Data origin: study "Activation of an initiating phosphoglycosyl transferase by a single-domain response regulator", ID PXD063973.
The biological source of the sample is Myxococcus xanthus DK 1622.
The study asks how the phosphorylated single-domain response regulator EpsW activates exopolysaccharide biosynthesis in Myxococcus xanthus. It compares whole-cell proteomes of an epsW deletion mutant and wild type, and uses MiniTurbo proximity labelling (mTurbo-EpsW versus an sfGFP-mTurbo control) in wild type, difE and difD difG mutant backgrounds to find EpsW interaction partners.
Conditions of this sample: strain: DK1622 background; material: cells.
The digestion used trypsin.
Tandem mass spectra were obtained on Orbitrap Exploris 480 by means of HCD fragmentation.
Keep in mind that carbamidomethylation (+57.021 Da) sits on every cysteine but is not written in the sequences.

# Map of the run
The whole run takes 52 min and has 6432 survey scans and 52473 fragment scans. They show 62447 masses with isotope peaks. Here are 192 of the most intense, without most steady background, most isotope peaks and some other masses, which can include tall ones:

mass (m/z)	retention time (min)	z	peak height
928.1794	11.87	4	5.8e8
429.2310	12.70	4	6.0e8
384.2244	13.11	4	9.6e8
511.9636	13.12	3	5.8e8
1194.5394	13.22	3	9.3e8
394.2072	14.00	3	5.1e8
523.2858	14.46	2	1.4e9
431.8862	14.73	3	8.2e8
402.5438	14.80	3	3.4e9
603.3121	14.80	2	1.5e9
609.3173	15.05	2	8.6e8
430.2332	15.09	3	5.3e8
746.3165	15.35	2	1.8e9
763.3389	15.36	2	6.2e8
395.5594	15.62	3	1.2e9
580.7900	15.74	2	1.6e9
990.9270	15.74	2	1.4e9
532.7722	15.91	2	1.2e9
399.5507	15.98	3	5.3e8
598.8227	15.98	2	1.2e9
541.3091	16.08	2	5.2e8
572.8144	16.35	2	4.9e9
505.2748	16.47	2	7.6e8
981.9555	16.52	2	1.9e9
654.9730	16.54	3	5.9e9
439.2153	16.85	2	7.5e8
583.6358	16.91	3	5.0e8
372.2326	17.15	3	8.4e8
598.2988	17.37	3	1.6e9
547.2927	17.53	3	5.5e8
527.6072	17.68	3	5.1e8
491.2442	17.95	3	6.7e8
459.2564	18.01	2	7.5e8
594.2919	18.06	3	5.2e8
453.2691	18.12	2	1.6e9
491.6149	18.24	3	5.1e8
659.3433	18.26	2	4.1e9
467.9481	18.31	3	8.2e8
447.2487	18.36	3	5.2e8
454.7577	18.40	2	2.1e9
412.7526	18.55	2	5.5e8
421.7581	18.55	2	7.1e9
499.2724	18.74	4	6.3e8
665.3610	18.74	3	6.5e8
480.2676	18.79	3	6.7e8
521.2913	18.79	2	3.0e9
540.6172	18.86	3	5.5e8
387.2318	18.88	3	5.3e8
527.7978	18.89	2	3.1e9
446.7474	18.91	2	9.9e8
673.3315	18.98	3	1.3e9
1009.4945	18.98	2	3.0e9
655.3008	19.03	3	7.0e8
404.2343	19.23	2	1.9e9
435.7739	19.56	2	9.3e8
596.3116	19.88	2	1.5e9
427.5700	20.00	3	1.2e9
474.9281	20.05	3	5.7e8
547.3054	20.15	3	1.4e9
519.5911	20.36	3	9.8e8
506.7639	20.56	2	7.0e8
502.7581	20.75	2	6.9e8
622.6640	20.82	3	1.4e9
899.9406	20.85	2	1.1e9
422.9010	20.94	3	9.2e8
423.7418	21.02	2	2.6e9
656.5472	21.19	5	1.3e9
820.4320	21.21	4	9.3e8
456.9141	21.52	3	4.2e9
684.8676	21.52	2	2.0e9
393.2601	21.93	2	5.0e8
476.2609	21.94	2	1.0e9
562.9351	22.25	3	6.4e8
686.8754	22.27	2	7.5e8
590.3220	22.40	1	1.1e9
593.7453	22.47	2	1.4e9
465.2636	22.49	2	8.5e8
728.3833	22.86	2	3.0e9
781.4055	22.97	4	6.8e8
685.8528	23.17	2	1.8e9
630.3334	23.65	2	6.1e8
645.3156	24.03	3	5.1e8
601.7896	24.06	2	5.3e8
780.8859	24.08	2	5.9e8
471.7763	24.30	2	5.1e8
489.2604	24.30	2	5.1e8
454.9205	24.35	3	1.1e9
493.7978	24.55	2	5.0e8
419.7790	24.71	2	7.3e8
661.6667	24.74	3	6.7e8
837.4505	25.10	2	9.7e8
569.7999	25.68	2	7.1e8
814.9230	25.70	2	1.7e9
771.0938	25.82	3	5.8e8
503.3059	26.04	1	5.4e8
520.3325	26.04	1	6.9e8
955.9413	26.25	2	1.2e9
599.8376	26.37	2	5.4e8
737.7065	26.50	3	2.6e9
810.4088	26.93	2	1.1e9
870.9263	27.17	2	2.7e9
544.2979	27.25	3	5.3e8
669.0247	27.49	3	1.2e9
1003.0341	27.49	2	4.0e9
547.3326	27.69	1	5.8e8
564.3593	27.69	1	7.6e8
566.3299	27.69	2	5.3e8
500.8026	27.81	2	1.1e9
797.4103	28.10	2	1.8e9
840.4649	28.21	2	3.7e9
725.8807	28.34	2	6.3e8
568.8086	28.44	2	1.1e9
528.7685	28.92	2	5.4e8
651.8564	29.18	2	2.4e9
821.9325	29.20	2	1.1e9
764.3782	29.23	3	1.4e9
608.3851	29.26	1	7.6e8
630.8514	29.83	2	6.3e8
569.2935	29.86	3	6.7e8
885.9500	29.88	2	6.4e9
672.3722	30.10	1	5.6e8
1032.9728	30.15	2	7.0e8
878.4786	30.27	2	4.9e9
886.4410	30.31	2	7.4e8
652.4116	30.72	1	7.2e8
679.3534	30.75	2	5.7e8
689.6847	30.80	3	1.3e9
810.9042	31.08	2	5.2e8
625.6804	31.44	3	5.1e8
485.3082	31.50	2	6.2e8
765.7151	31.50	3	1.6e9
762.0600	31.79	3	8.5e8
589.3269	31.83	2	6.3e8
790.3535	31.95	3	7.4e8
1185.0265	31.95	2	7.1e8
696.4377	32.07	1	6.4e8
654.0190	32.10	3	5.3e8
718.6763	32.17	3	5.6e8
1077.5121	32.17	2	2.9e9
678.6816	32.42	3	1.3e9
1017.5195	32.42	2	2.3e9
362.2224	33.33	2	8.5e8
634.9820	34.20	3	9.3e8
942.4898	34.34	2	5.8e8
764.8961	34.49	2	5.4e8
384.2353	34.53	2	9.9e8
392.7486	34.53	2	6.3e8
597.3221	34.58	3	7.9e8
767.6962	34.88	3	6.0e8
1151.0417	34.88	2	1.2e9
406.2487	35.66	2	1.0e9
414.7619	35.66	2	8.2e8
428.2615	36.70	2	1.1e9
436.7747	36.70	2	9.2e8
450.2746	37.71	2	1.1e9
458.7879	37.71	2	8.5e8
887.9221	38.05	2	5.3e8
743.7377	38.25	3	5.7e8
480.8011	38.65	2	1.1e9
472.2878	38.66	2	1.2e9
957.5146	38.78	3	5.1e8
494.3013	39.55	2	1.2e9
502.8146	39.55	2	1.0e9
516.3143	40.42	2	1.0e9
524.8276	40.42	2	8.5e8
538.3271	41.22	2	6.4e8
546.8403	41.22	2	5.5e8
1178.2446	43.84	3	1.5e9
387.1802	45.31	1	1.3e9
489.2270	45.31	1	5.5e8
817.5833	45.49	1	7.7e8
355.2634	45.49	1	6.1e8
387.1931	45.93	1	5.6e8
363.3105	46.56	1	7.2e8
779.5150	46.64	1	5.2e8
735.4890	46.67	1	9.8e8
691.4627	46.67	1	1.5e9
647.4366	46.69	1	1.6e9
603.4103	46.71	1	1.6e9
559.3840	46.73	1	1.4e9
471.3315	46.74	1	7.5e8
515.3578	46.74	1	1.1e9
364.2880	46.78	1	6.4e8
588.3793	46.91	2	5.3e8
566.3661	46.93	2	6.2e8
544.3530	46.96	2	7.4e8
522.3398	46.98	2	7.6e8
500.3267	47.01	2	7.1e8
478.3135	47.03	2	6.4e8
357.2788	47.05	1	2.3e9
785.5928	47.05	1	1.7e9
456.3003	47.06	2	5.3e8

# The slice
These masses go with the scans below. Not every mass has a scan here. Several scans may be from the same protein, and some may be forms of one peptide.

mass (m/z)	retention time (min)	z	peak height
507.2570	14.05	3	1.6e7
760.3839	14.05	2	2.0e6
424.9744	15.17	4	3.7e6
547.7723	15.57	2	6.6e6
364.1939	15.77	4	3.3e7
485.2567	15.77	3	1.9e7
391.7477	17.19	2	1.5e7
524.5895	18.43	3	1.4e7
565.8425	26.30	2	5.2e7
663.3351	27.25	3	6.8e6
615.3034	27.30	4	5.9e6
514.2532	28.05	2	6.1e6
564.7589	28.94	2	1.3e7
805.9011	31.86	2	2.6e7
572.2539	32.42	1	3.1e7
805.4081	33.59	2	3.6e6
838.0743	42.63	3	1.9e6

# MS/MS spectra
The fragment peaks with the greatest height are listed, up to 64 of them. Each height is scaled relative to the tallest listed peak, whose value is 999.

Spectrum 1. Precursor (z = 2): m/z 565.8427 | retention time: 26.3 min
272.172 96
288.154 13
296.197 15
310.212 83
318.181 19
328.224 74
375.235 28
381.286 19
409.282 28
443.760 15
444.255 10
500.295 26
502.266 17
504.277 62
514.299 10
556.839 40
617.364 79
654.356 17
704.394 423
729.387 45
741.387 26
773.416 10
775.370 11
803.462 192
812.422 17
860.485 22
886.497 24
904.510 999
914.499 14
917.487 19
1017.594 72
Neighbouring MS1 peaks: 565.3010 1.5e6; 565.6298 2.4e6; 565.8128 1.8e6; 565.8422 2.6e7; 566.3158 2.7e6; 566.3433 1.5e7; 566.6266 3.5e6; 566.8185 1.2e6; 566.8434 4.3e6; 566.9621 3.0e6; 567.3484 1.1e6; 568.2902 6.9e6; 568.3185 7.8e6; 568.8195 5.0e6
Proposed peptide: IITVSLETVR (confidence 99%)
From: Restriction/modification enzyme (MXAN_1808, Q1DBB9)
Fragment matches:
y8: 904.510
y6: 704.394
y7: 803.462
b3-H2O: 310.212
y5: 617.364
b3: 328.224
y9: 1017.594
y4: 504.277
precursor-H2O^2: 556.839
b4-H2O: 409.282
y3: 375.235
y9-H2O^2: 500.295
y8-H2O: 886.497
internal TVS: 288.154
Apparently also in the isolation window: GIFASGPLDPR, 2+, precursor 565.31. Ions: y2 272.172, b3 318.181, y6 654.356, y7 741.387, y8 812.422

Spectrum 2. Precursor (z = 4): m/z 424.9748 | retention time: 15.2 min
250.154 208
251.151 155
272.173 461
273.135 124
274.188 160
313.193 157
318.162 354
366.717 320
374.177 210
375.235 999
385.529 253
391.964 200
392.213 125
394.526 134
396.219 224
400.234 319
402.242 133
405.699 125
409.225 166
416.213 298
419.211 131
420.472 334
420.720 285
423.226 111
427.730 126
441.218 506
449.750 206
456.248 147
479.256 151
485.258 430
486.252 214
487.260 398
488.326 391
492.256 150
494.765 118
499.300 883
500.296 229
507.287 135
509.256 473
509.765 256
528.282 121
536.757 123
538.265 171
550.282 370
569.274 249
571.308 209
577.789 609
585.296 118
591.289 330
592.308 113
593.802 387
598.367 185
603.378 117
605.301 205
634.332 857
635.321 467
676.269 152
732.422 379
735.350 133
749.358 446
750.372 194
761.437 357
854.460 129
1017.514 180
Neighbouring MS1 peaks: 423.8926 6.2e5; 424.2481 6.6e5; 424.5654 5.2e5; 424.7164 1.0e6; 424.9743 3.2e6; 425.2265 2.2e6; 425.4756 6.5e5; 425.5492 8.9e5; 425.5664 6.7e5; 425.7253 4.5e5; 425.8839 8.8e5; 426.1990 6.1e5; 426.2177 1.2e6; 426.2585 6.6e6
Proposed peptide: DKSVIHYNDHITVR (confidence 99%)
From: Restriction/modification enzyme (MXAN_1808, Q1DBB9)
Fragment matches:
y3: 375.235
y10^2: 634.332
y9^2: 577.789
y8^2: 509.256
y12^3: 485.258
y4: 488.326
precursor-H2O^4: 420.472
precursor-NH3^4: 420.720
y9^3: 385.529
y9-NH3^2: 569.274
y13^4: 396.219
y8: 1017.514
y2: 274.188
y5^2: 313.193
y11^3: 456.248
y7-NH3^2: 419.211
y7: 854.460
y7^2: 427.730
b9^2: 536.757
y10^3: 423.226
Apparently also in the isolation window: SSSNHYVPNLR, 3+, precursor 425.21. Ions: y4 499.300, y5 598.367, b6 676.269, y6 761.437

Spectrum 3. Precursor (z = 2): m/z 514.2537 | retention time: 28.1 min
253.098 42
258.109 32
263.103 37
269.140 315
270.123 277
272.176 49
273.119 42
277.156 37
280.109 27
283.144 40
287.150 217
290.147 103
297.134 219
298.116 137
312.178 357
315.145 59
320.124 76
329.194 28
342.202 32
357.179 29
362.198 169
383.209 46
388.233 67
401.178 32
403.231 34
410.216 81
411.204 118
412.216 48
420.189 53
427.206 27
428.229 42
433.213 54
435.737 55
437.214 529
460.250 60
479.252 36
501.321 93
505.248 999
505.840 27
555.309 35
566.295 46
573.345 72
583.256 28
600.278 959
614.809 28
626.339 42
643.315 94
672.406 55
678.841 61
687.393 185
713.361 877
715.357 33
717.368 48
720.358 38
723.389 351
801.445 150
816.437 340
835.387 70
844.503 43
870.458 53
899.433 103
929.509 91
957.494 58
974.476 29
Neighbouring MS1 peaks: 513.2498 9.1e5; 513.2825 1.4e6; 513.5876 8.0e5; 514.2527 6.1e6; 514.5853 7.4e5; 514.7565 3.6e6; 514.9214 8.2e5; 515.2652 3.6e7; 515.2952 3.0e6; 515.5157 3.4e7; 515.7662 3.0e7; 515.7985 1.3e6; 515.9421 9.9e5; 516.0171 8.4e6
Proposed peptide: QWLYFDR (confidence 99%)
From: Restriction/modification enzyme (MXAN_1808, Q1DBB9)
Fragment matches:
precursor-H2O^2: 505.248
y4: 600.278
y5: 713.361
y3: 437.214
b2-H2O: 297.134
a2: 287.150
b2-NH3: 298.116
b3-NH3: 411.204
y2: 290.147
y6: 899.433
b3-H2O: 410.216
b2: 315.145
y3-NH3: 420.189
b3: 428.229
y2-NH3: 273.119
internal FD: 263.103
internal LY: 277.156
y4-NH3: 583.256
Apparently also in the isolation window: LLEVLGEVR, 2+, precursor 514.31. Ions: y3 403.231, y4 460.250, y6 672.406, y7 801.445

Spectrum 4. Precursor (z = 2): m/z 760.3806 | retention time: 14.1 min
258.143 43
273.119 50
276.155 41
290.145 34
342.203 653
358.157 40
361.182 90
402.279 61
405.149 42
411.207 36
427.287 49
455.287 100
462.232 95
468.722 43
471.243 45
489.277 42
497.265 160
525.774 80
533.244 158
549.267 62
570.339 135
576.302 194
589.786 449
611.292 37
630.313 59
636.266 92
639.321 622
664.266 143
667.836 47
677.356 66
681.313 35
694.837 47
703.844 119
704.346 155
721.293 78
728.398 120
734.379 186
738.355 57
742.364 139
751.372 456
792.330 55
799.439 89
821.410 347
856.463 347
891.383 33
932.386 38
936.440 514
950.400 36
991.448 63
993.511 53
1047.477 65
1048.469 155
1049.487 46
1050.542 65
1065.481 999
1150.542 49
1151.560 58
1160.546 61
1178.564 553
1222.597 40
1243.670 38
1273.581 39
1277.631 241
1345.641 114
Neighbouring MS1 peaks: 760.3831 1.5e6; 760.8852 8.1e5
Proposed peptide: LEVIEDSGSTKADR (confidence 99%)
From: Restriction/modification enzyme (MXAN_1808, Q1DBB9)
Fragment matches:
y10: 1065.481
b3: 342.203
y12^2: 639.321
y11: 1178.564
y9: 936.440
precursor-H2O^2: 751.372
y11^2: 589.786
y8: 821.410
y12: 1277.631
y7: 734.379
y10^2: 533.244
y13^2 13C: 704.346
y13^2: 703.844
b13: 1345.641
b4: 455.287
y3: 361.182
y6: 677.356
y10-H2O: 1047.477
y11-H2O: 1160.546
y12-H2O^2: 630.313
y2-NH3: 273.119
y13-H2O^2: 694.837
internal EVIE: 471.243
y9^2: 468.722
y4: 489.277
y8^2: 411.207
y2: 290.145

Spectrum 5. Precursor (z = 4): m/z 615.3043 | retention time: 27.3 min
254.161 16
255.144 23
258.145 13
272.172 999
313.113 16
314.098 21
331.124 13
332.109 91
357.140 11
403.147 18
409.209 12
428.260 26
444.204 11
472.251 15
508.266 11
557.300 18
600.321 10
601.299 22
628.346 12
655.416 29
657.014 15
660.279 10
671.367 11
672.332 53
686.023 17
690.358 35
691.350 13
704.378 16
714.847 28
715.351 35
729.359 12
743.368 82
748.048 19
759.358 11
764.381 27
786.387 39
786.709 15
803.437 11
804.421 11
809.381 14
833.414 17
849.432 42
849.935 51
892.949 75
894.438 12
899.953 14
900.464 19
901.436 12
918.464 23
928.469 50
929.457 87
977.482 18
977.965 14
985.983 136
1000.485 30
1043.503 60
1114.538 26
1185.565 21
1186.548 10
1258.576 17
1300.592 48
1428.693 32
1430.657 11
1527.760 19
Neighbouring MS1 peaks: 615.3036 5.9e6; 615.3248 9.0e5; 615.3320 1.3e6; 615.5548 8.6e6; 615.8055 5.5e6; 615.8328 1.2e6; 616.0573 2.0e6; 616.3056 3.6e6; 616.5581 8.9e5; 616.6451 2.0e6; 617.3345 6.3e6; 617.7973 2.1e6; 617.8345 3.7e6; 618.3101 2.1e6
Proposed peptide: TDDASGIVKDANAWAAETVRDPR (confidence 99%)
From: Restriction/modification enzyme (MXAN_1808, Q1DBB9)
Fragment matches:
y2: 272.172
b3: 332.109
y14^2: 786.387
y2-NH3: 255.144
b3-H2O: 314.098
y21^3: 748.048
b4: 403.147
y19^3: 686.023
b13: 1258.576
y2-H2O: 254.161
y18^3: 657.014
y8^2: 472.251
y16^2: 899.953
b20^3: 691.350
internal SGI: 258.145
internal DASG: 331.124
b8: 759.358
y16^3: 600.321
b7: 660.279

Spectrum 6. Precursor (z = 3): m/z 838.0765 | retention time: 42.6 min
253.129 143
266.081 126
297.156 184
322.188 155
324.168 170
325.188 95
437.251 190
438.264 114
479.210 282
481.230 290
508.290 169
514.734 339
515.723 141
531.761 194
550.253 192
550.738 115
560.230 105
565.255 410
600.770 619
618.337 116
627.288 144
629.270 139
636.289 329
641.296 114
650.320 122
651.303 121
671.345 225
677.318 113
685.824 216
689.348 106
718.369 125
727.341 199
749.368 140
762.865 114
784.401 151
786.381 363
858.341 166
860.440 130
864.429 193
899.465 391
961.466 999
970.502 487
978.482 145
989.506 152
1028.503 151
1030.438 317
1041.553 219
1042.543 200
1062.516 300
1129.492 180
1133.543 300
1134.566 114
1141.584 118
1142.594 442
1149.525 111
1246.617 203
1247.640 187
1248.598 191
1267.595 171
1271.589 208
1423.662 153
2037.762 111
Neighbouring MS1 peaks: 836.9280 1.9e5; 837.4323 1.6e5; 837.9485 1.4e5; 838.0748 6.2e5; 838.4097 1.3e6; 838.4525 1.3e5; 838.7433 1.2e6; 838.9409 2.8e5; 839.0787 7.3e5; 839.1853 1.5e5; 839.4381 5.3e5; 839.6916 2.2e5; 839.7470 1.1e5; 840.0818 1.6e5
Proposed peptide: ATPAQCSDAQVAAVTAALDYALAHP (confidence 99%)
From: Peptidase M14 domain-containing protein (MXAN_5214, Q1D1V7)
Fragment matches:
y9: 970.502
y11: 1142.594
y8: 899.465
y7: 786.381
b10: 1030.438
y6: 671.345
y10: 1041.553
b13: 1271.589
y4: 437.251
internal PAQ: 297.156
b11: 1129.492
y3: 324.168
y5: 508.290
internal LAH: 322.188
y2: 253.129
b6: 629.270

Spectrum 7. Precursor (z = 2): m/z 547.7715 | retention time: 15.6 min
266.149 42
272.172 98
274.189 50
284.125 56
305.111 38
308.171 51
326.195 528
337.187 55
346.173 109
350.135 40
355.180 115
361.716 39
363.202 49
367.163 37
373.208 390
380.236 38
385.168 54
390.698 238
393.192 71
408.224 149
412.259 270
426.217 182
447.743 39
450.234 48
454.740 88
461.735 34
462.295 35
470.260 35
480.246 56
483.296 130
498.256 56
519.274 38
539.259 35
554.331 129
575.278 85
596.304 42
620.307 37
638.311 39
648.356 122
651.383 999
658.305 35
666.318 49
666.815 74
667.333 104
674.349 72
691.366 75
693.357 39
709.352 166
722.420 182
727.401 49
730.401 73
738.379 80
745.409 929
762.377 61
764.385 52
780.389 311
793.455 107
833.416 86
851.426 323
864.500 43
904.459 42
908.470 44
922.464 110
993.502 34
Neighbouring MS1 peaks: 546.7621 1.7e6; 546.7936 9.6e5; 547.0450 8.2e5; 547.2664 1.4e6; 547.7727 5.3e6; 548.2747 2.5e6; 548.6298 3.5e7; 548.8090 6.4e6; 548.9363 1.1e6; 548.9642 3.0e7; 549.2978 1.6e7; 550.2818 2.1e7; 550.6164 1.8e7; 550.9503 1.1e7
Proposed peptide: DAYPGETITK (confidence 90%)
From: Restriction/modification enzyme (MXAN_1808, Q1DBB9)
Fragment matches:
y7: 745.409
y7^2: 373.208
y6: 648.356
y8^2: 454.740
internal PGE: 284.125
internal PGETI: 498.256
y7-H2O: 727.401
y8: 908.470
b3: 350.135
y4: 462.295
precursor-NH3^2: 539.259

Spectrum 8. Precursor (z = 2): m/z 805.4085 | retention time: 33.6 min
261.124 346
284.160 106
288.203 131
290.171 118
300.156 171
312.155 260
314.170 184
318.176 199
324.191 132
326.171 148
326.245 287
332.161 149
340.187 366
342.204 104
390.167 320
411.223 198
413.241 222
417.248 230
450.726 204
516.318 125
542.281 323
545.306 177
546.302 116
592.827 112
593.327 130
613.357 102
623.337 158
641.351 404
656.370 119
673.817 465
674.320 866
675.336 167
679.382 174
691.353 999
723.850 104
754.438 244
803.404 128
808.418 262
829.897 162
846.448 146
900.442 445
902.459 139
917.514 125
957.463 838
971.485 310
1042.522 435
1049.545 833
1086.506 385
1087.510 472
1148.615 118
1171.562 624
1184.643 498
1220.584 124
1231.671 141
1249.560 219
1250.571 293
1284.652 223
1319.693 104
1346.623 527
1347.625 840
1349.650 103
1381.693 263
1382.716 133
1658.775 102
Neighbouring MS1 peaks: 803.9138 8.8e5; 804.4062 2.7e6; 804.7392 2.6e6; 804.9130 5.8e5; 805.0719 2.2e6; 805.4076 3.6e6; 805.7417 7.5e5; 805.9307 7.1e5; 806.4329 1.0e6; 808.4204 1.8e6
Proposed peptide: DIPLEAYEYVVNGK (confidence 99%)
From: Restriction/modification enzyme (MXAN_1808, Q1DBB9)
Fragment matches:
y12^2: 691.353
y10: 1171.562
y9: 1042.522
internal PLE: 340.187
y8: 971.485
y12: 1381.693
y7: 808.418
y4: 417.248
y11: 1284.652
y3: 318.176
internal PLEA: 411.223
internal LEA: 314.170
y6: 679.382
b3: 326.171
y5: 516.318
Apparently also in the isolation window: EVLAEVLPDVPYEGPEEEQLR, 3+, precursor 804.41. Ions: y2 288.203, b3 342.204, b4 413.241, b5 542.281, y4 545.306, b6 641.351, b7 754.438, y7 900.442, y8 957.463, y9 1086.506, y11 1346.623

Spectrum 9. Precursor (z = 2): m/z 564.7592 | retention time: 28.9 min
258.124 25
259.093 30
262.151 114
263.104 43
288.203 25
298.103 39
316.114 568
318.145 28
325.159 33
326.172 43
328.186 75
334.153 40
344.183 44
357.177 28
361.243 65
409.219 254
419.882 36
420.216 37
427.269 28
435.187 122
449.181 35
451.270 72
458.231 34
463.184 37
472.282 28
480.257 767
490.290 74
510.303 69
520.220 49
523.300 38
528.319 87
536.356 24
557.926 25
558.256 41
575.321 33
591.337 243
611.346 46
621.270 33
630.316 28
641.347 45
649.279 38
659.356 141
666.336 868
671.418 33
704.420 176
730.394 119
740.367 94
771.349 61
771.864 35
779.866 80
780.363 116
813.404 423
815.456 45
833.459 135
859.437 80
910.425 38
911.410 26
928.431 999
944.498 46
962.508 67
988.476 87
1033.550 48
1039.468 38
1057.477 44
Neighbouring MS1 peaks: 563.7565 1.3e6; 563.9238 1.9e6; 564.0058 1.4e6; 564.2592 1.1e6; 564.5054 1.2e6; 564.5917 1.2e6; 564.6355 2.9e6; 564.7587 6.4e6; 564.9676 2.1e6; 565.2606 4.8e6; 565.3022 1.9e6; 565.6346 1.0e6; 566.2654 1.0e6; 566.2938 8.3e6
Proposed peptide: AEDFWAFSR (confidence 99%)
From: Restriction/modification enzyme (MXAN_1808, Q1DBB9)
Fragment matches:
y7: 928.431
y5: 666.336
y4: 480.257
b3: 316.114
y6: 813.404
y3: 409.219
a4: 435.187
y2: 262.151
internal DFWA: 520.220
y8: 1057.477
internal DF: 263.104
internal FW: 334.153
b3-H2O: 298.103
y8-H2O: 1039.468
y7-H2O: 910.425
b4: 463.184
internal DFW: 449.181
y5-NH3^2: 325.159
y7-NH3: 911.410
internal WA: 258.124
Apparently also in the isolation window: KANLTMAEELTELTK, 3+, precursor 564.64. Ions: y3 361.243, b4 427.269, y4 490.290, y5 591.337, b6 659.356, y6 704.420, b7 730.394, y7 833.459, b8 859.437, y8 962.508, b9 988.476

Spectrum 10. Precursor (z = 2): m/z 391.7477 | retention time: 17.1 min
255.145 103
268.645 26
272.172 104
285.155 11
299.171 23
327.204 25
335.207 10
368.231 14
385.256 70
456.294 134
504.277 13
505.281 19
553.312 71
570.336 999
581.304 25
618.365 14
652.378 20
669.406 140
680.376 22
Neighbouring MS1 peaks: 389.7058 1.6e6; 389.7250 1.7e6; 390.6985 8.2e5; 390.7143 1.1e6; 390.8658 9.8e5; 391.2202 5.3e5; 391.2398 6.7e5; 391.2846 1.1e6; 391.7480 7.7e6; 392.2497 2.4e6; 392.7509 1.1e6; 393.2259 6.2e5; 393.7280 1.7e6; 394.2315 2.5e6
Proposed peptide: LVNALPR (confidence 99%)
From: Restriction/modification enzyme (MXAN_1808, Q1DBB9)
Fragment matches:
y5: 570.336
y6: 669.406
y4: 456.294
y2: 272.172
y2-NH3: 255.145
y5-NH3: 553.312
y3: 385.256
b3: 327.204
internal NAL: 299.171
y6-NH3: 652.378
y3-NH3: 368.231
internal VNA: 285.155
y6^2: 335.207

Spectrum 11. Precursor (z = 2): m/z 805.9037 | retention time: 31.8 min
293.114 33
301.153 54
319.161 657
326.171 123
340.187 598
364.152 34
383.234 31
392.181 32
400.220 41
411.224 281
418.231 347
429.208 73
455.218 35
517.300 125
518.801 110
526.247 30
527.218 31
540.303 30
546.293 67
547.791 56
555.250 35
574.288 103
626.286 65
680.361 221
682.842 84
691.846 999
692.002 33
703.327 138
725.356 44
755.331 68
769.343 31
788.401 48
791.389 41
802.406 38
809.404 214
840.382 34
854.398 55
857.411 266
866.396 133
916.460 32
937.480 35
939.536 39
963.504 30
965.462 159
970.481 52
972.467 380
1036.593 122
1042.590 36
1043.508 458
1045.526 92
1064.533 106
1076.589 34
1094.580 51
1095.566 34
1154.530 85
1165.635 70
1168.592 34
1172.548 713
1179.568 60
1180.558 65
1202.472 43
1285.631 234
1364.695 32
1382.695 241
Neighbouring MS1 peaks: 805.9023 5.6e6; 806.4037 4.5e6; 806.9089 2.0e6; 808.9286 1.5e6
Compared with scan 8, this peptide measures about 0.99 Da heavier. Recurring here: that scan's b3. Shifted by that mass: that scan's y3 to 319.161, y4 to 418.231, y5 to 517.300, y6 to 680.361, y7 to 809.404.
Proposed peptide: DIPLEAYEYVVN[Deamidated]GK (confidence 95%)
From: Restriction/modification enzyme (MXAN_1808, Q1DBB9)
Fragment matches:
y12^2: 691.846
y10: 1172.548
y3: 319.161
internal PLE: 340.187
y9: 1043.508
y8: 972.467
y4: 418.231
internal PLEA: 411.224
y12: 1382.695
y11: 1285.631
y6: 680.361
y7: 809.404
internal PLEAYE: 703.327
y5: 517.300
b3: 326.171
internal PLEAY: 574.288
y10-H2O: 1154.530
y12-H2O^2: 682.842
y3-H2O: 301.153
y4-H2O: 400.220
y7-H2O: 791.389
b7: 802.406
internal EAY: 364.152
internal YE: 293.114
internal EYV: 392.181

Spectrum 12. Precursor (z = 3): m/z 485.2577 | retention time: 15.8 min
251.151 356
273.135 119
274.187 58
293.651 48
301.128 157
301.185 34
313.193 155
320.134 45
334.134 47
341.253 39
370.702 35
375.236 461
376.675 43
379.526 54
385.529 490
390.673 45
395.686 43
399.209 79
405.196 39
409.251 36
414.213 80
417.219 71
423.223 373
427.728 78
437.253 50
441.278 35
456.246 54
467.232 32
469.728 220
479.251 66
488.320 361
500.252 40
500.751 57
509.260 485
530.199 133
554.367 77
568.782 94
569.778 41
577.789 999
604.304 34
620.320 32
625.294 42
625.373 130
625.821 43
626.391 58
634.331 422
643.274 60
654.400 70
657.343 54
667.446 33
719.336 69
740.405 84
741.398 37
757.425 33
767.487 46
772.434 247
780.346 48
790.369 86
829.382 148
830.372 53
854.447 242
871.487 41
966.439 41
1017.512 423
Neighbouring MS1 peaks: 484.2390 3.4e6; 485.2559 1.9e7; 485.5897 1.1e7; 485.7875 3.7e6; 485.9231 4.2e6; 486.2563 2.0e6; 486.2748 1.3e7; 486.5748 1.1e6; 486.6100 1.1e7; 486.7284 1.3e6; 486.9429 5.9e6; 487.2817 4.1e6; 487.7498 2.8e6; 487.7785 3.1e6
Against scan 2, the neutral mass is about 243.12 Da lighter. Recurring here: scan 2's y7^2, y8, y8^2, y9^2, y9^3, y10^2, y10^3 and y11^3.
Proposed peptide: SVIHYNDHITVR (confidence 99%)
From: Restriction/modification enzyme (MXAN_1808, Q1DBB9)
Fragment matches:
y9^2: 577.789
y9^3: 385.529
y8^2: 509.260
y3: 375.236
y8: 1017.512
y10^2: 634.331
y10^3: 423.223
y4: 488.320
internal IH: 251.151
y7: 854.447
internal HY: 301.128
y5^2: 313.193
b7: 829.382
internal HYND: 530.199
y5: 625.373
internal HY-CO: 273.135
y9-H2O^2: 568.782
y6: 740.405
internal IHY: 414.213
y7^2: 427.728
precursor-H2O^3: 479.251
y2: 274.187
y8-NH3^2: 500.751
y11^3: 456.246
b4: 437.253
y10-NH3^2: 625.821
b8: 966.439
y8-H2O^2: 500.252
y6^2: 370.702

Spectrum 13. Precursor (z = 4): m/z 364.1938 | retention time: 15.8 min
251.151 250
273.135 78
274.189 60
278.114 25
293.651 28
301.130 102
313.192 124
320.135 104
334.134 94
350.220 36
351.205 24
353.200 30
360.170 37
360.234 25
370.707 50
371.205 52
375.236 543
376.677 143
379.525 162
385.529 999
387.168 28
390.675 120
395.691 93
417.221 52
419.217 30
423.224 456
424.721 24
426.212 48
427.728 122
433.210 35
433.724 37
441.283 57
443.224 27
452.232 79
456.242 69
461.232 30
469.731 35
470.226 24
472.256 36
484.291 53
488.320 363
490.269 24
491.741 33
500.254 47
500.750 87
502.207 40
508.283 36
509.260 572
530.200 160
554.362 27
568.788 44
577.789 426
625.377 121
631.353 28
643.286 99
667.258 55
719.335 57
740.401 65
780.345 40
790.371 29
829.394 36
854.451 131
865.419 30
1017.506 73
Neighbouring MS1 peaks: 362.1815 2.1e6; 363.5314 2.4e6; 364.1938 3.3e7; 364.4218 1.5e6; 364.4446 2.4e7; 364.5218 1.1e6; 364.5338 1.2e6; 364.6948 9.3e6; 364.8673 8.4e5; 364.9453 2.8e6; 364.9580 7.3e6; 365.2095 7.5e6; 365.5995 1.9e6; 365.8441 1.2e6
The same neutral mass as scan 12, in a different charge state and at about the same time. Shared peaks include that scan's y7, y7^2, y8, y8^2, y9^2, y9^3, y10^3 and y11^3.
Proposed peptide: SVIHYNDHITVR (confidence 99%)
From: Restriction/modification enzyme (MXAN_1808, Q1DBB9)
Fragment matches:
y9^3: 385.529
y8^2: 509.260
y3: 375.236
y10^3: 423.224
y9^2: 577.789
y4: 488.320
internal IH: 251.151
internal HYND: 530.200
y7: 854.451
y5^2: 313.192
y7^2: 427.728
y5: 625.377
internal HY: 301.130
y8-NH3^2: 500.750
internal HY-CO: 273.135
y8: 1017.506
y11^3: 456.242
y6: 740.401
y2: 274.189
y6^2: 370.707
y8-H2O^2: 500.254
y9-H2O^2: 568.788
internal VIH: 350.220
b7: 829.394
y7-NH3^2: 419.217
internal YN: 278.114
Apparently also in the isolation window: KLQALLADEDGRK, 4+, precursor 364.96. Ions: y3 360.234, b4 441.283, b5 554.362, y6 719.335, y7 790.371

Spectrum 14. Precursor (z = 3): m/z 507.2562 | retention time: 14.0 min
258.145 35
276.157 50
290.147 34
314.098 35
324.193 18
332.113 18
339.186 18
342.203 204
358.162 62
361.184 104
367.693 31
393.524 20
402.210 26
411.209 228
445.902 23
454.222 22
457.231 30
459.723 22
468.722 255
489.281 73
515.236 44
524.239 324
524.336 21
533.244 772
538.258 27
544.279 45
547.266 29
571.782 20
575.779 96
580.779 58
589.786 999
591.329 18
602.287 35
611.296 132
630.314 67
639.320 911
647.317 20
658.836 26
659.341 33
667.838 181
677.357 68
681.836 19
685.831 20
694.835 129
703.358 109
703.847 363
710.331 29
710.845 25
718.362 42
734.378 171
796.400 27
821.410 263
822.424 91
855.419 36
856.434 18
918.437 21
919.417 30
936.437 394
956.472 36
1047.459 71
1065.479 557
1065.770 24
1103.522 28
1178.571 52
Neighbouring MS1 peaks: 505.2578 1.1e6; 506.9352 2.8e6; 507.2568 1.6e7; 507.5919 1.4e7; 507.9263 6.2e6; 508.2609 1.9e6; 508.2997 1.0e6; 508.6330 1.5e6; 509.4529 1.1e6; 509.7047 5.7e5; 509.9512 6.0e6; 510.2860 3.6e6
The same neutral mass as scan 4, in a different charge state and at about the same time. Shared peaks include scan 4's y9, y9^2, y10, y10^2, y11, y11^2, y12^2 and y13^2.
Proposed peptide: LEVIEDSGSTKADR (confidence 99%)
From: Restriction/modification enzyme (MXAN_1808, Q1DBB9)
Fragment matches:
y11^2: 589.786
y12^2: 639.320
y10^2: 533.244
y10: 1065.479
y9: 936.437
y13^2: 703.847
y10-H2O^2: 524.239
y8: 821.410
y9^2: 468.722
y8^2: 411.209
b3: 342.203
y7: 734.378
y13-H2O^2: 694.835
y3: 361.184
y4: 489.281
y10-H2O: 1047.459
y6: 677.357
y12-H2O^2: 630.314
internal IED: 358.162
y11-H2O^2: 580.779
y11: 1178.571
y2: 290.147
y6-H2O: 659.341
y7^2: 367.693
y9-NH3: 919.417
internal VIED: 457.231
y9-H2O^2: 459.723
y9-H2O: 918.437
y11^3: 393.524
b11-NH3^2: 571.782
y6^2: 339.186
b3-H2O: 324.193

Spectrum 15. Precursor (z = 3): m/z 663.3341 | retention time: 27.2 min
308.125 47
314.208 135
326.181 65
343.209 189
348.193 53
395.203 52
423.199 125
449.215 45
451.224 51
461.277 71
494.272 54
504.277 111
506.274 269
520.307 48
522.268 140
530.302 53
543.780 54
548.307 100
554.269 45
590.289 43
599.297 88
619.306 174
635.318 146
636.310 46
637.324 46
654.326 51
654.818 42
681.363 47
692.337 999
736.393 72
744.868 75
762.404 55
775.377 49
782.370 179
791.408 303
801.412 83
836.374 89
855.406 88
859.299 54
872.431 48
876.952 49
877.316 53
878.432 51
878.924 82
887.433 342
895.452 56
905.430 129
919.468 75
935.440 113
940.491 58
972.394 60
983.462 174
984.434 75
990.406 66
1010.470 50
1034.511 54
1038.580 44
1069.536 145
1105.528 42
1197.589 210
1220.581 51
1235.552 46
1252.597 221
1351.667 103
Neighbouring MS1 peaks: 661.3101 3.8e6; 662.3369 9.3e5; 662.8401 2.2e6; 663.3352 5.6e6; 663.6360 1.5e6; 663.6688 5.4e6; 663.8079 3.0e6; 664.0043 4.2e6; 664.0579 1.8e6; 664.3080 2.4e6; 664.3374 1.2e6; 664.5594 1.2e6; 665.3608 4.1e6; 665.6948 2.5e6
Proposed peptide: TLGDLHVGFEQVGEYPAR (confidence 99%)
From: Restriction/modification enzyme (MXAN_1808, Q1DBB9)
Fragment matches:
y6: 692.337
y16^2: 887.433
y7: 791.408
y4: 506.274
y11: 1252.597
b11: 1197.589
y3: 343.209
y5: 635.318
b10: 1069.536
internal GDLH: 423.199
y12: 1351.667
b11^2: 599.297
y14^2: 801.412
y16-NH3^2: 878.924
y8: 919.468
y13^2: 744.868
b7: 736.393
y3-NH3: 326.181
b9: 940.491
y16-H2O^2: 878.432
b6: 637.324
b11-H2O^2: 590.289
Apparently also in the isolation window: QYKGEGIQHLALTTPDIYDTVER, 4+, precursor 662.59. Ions: y4 504.277, y5 619.306, y6 782.370, y7 895.452

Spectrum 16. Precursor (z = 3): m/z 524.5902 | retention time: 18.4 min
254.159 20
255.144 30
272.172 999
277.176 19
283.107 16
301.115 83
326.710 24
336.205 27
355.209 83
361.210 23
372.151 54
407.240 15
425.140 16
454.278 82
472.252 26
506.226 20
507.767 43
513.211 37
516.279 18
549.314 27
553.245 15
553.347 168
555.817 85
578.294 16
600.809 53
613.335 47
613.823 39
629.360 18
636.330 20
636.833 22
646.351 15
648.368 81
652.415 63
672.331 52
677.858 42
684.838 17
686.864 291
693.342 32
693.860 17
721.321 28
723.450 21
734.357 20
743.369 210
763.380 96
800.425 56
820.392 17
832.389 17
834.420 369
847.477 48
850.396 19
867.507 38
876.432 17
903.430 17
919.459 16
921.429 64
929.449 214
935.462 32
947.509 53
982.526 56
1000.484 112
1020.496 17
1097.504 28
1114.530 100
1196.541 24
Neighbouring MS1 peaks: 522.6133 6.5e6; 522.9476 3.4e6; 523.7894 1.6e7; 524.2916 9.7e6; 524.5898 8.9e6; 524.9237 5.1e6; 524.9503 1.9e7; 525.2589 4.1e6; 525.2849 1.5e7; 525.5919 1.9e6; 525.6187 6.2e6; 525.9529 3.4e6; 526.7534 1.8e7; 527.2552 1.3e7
Proposed peptide: DANAWAAETVRDPR (confidence 90%)
From: Restriction/modification enzyme (MXAN_1808, Q1DBB9)
Fragment matches:
y2: 272.172
b3: 301.115
b4: 372.151
y10^2: 600.809
y9^2: 507.767
y2-NH3: 255.144
y8^2: 472.252
y11^2 13C: 636.833
y11^2: 636.330
y2-H2O: 254.159
y12-NH3^2: 684.838
b3-H2O: 283.107
Apparently also in the isolation window: SLFDKDGSAVVVHAK, 3+, precursor 524.95. Ions: y3 355.209, y4 454.278, y5 553.347, y6 652.415, y7 723.450, b8 850.396, y9 867.507, b9 921.429, y10 982.526, b10 1020.496

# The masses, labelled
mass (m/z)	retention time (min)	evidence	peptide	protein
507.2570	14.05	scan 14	LEVIEDSGSTKADR	Restriction/modification enzyme (Q1DBB9)
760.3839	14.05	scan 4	LEVIEDSGSTKADR	Restriction/modification enzyme (Q1DBB9)
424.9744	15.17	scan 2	DKSVIHYNDHITVR	Restriction/modification enzyme (Q1DBB9)
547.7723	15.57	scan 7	DAYPGETITK	Restriction/modification enzyme (Q1DBB9)
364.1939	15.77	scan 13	SVIHYNDHITVR	Restriction/modification enzyme (Q1DBB9)
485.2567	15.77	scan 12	SVIHYNDHITVR	Restriction/modification enzyme (Q1DBB9)
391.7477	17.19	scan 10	LVNALPR	Restriction/modification enzyme (Q1DBB9)
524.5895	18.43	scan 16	DANAWAAETVRDPR	Restriction/modification enzyme (Q1DBB9)
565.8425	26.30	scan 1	IITVSLETVR	Restriction/modification enzyme (Q1DBB9)
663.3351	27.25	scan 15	TLGDLHVGFEQVGEYPAR	Restriction/modification enzyme (Q1DBB9)
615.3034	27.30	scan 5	TDDASGIVKDANAWAAETVRDPR	Restriction/modification enzyme (Q1DBB9)
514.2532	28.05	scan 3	QWLYFDR	Restriction/modification enzyme (Q1DBB9)
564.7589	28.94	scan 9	AEDFWAFSR	Restriction/modification enzyme (Q1DBB9)
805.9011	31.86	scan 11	DIPLEAYEYVVN[Deamidated]GK	Restriction/modification enzyme (Q1DBB9)
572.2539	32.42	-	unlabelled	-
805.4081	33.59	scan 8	DIPLEAYEYVVNGK	Restriction/modification enzyme (Q1DBB9)
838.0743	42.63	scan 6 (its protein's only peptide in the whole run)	ATPAQCSDAQVAAVTAALDYALAHP	Peptidase M14 domain-containing protein (Q1D1V7) (rests on one peptide)

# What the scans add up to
- Scans 1, 2, 3, 4, 5, 7, 8, 9, 10, 11, 12, 13, 14, 15 and 16: 12 peptides of Restriction/modification enzyme (MXAN_1808, Q1DBB9). These scans cover residues 1343-1349, 1451-1460, 1497-1505, 1509-1526, 1550-1577, 1591-1613 and 1622-1652 of its 1656 residues.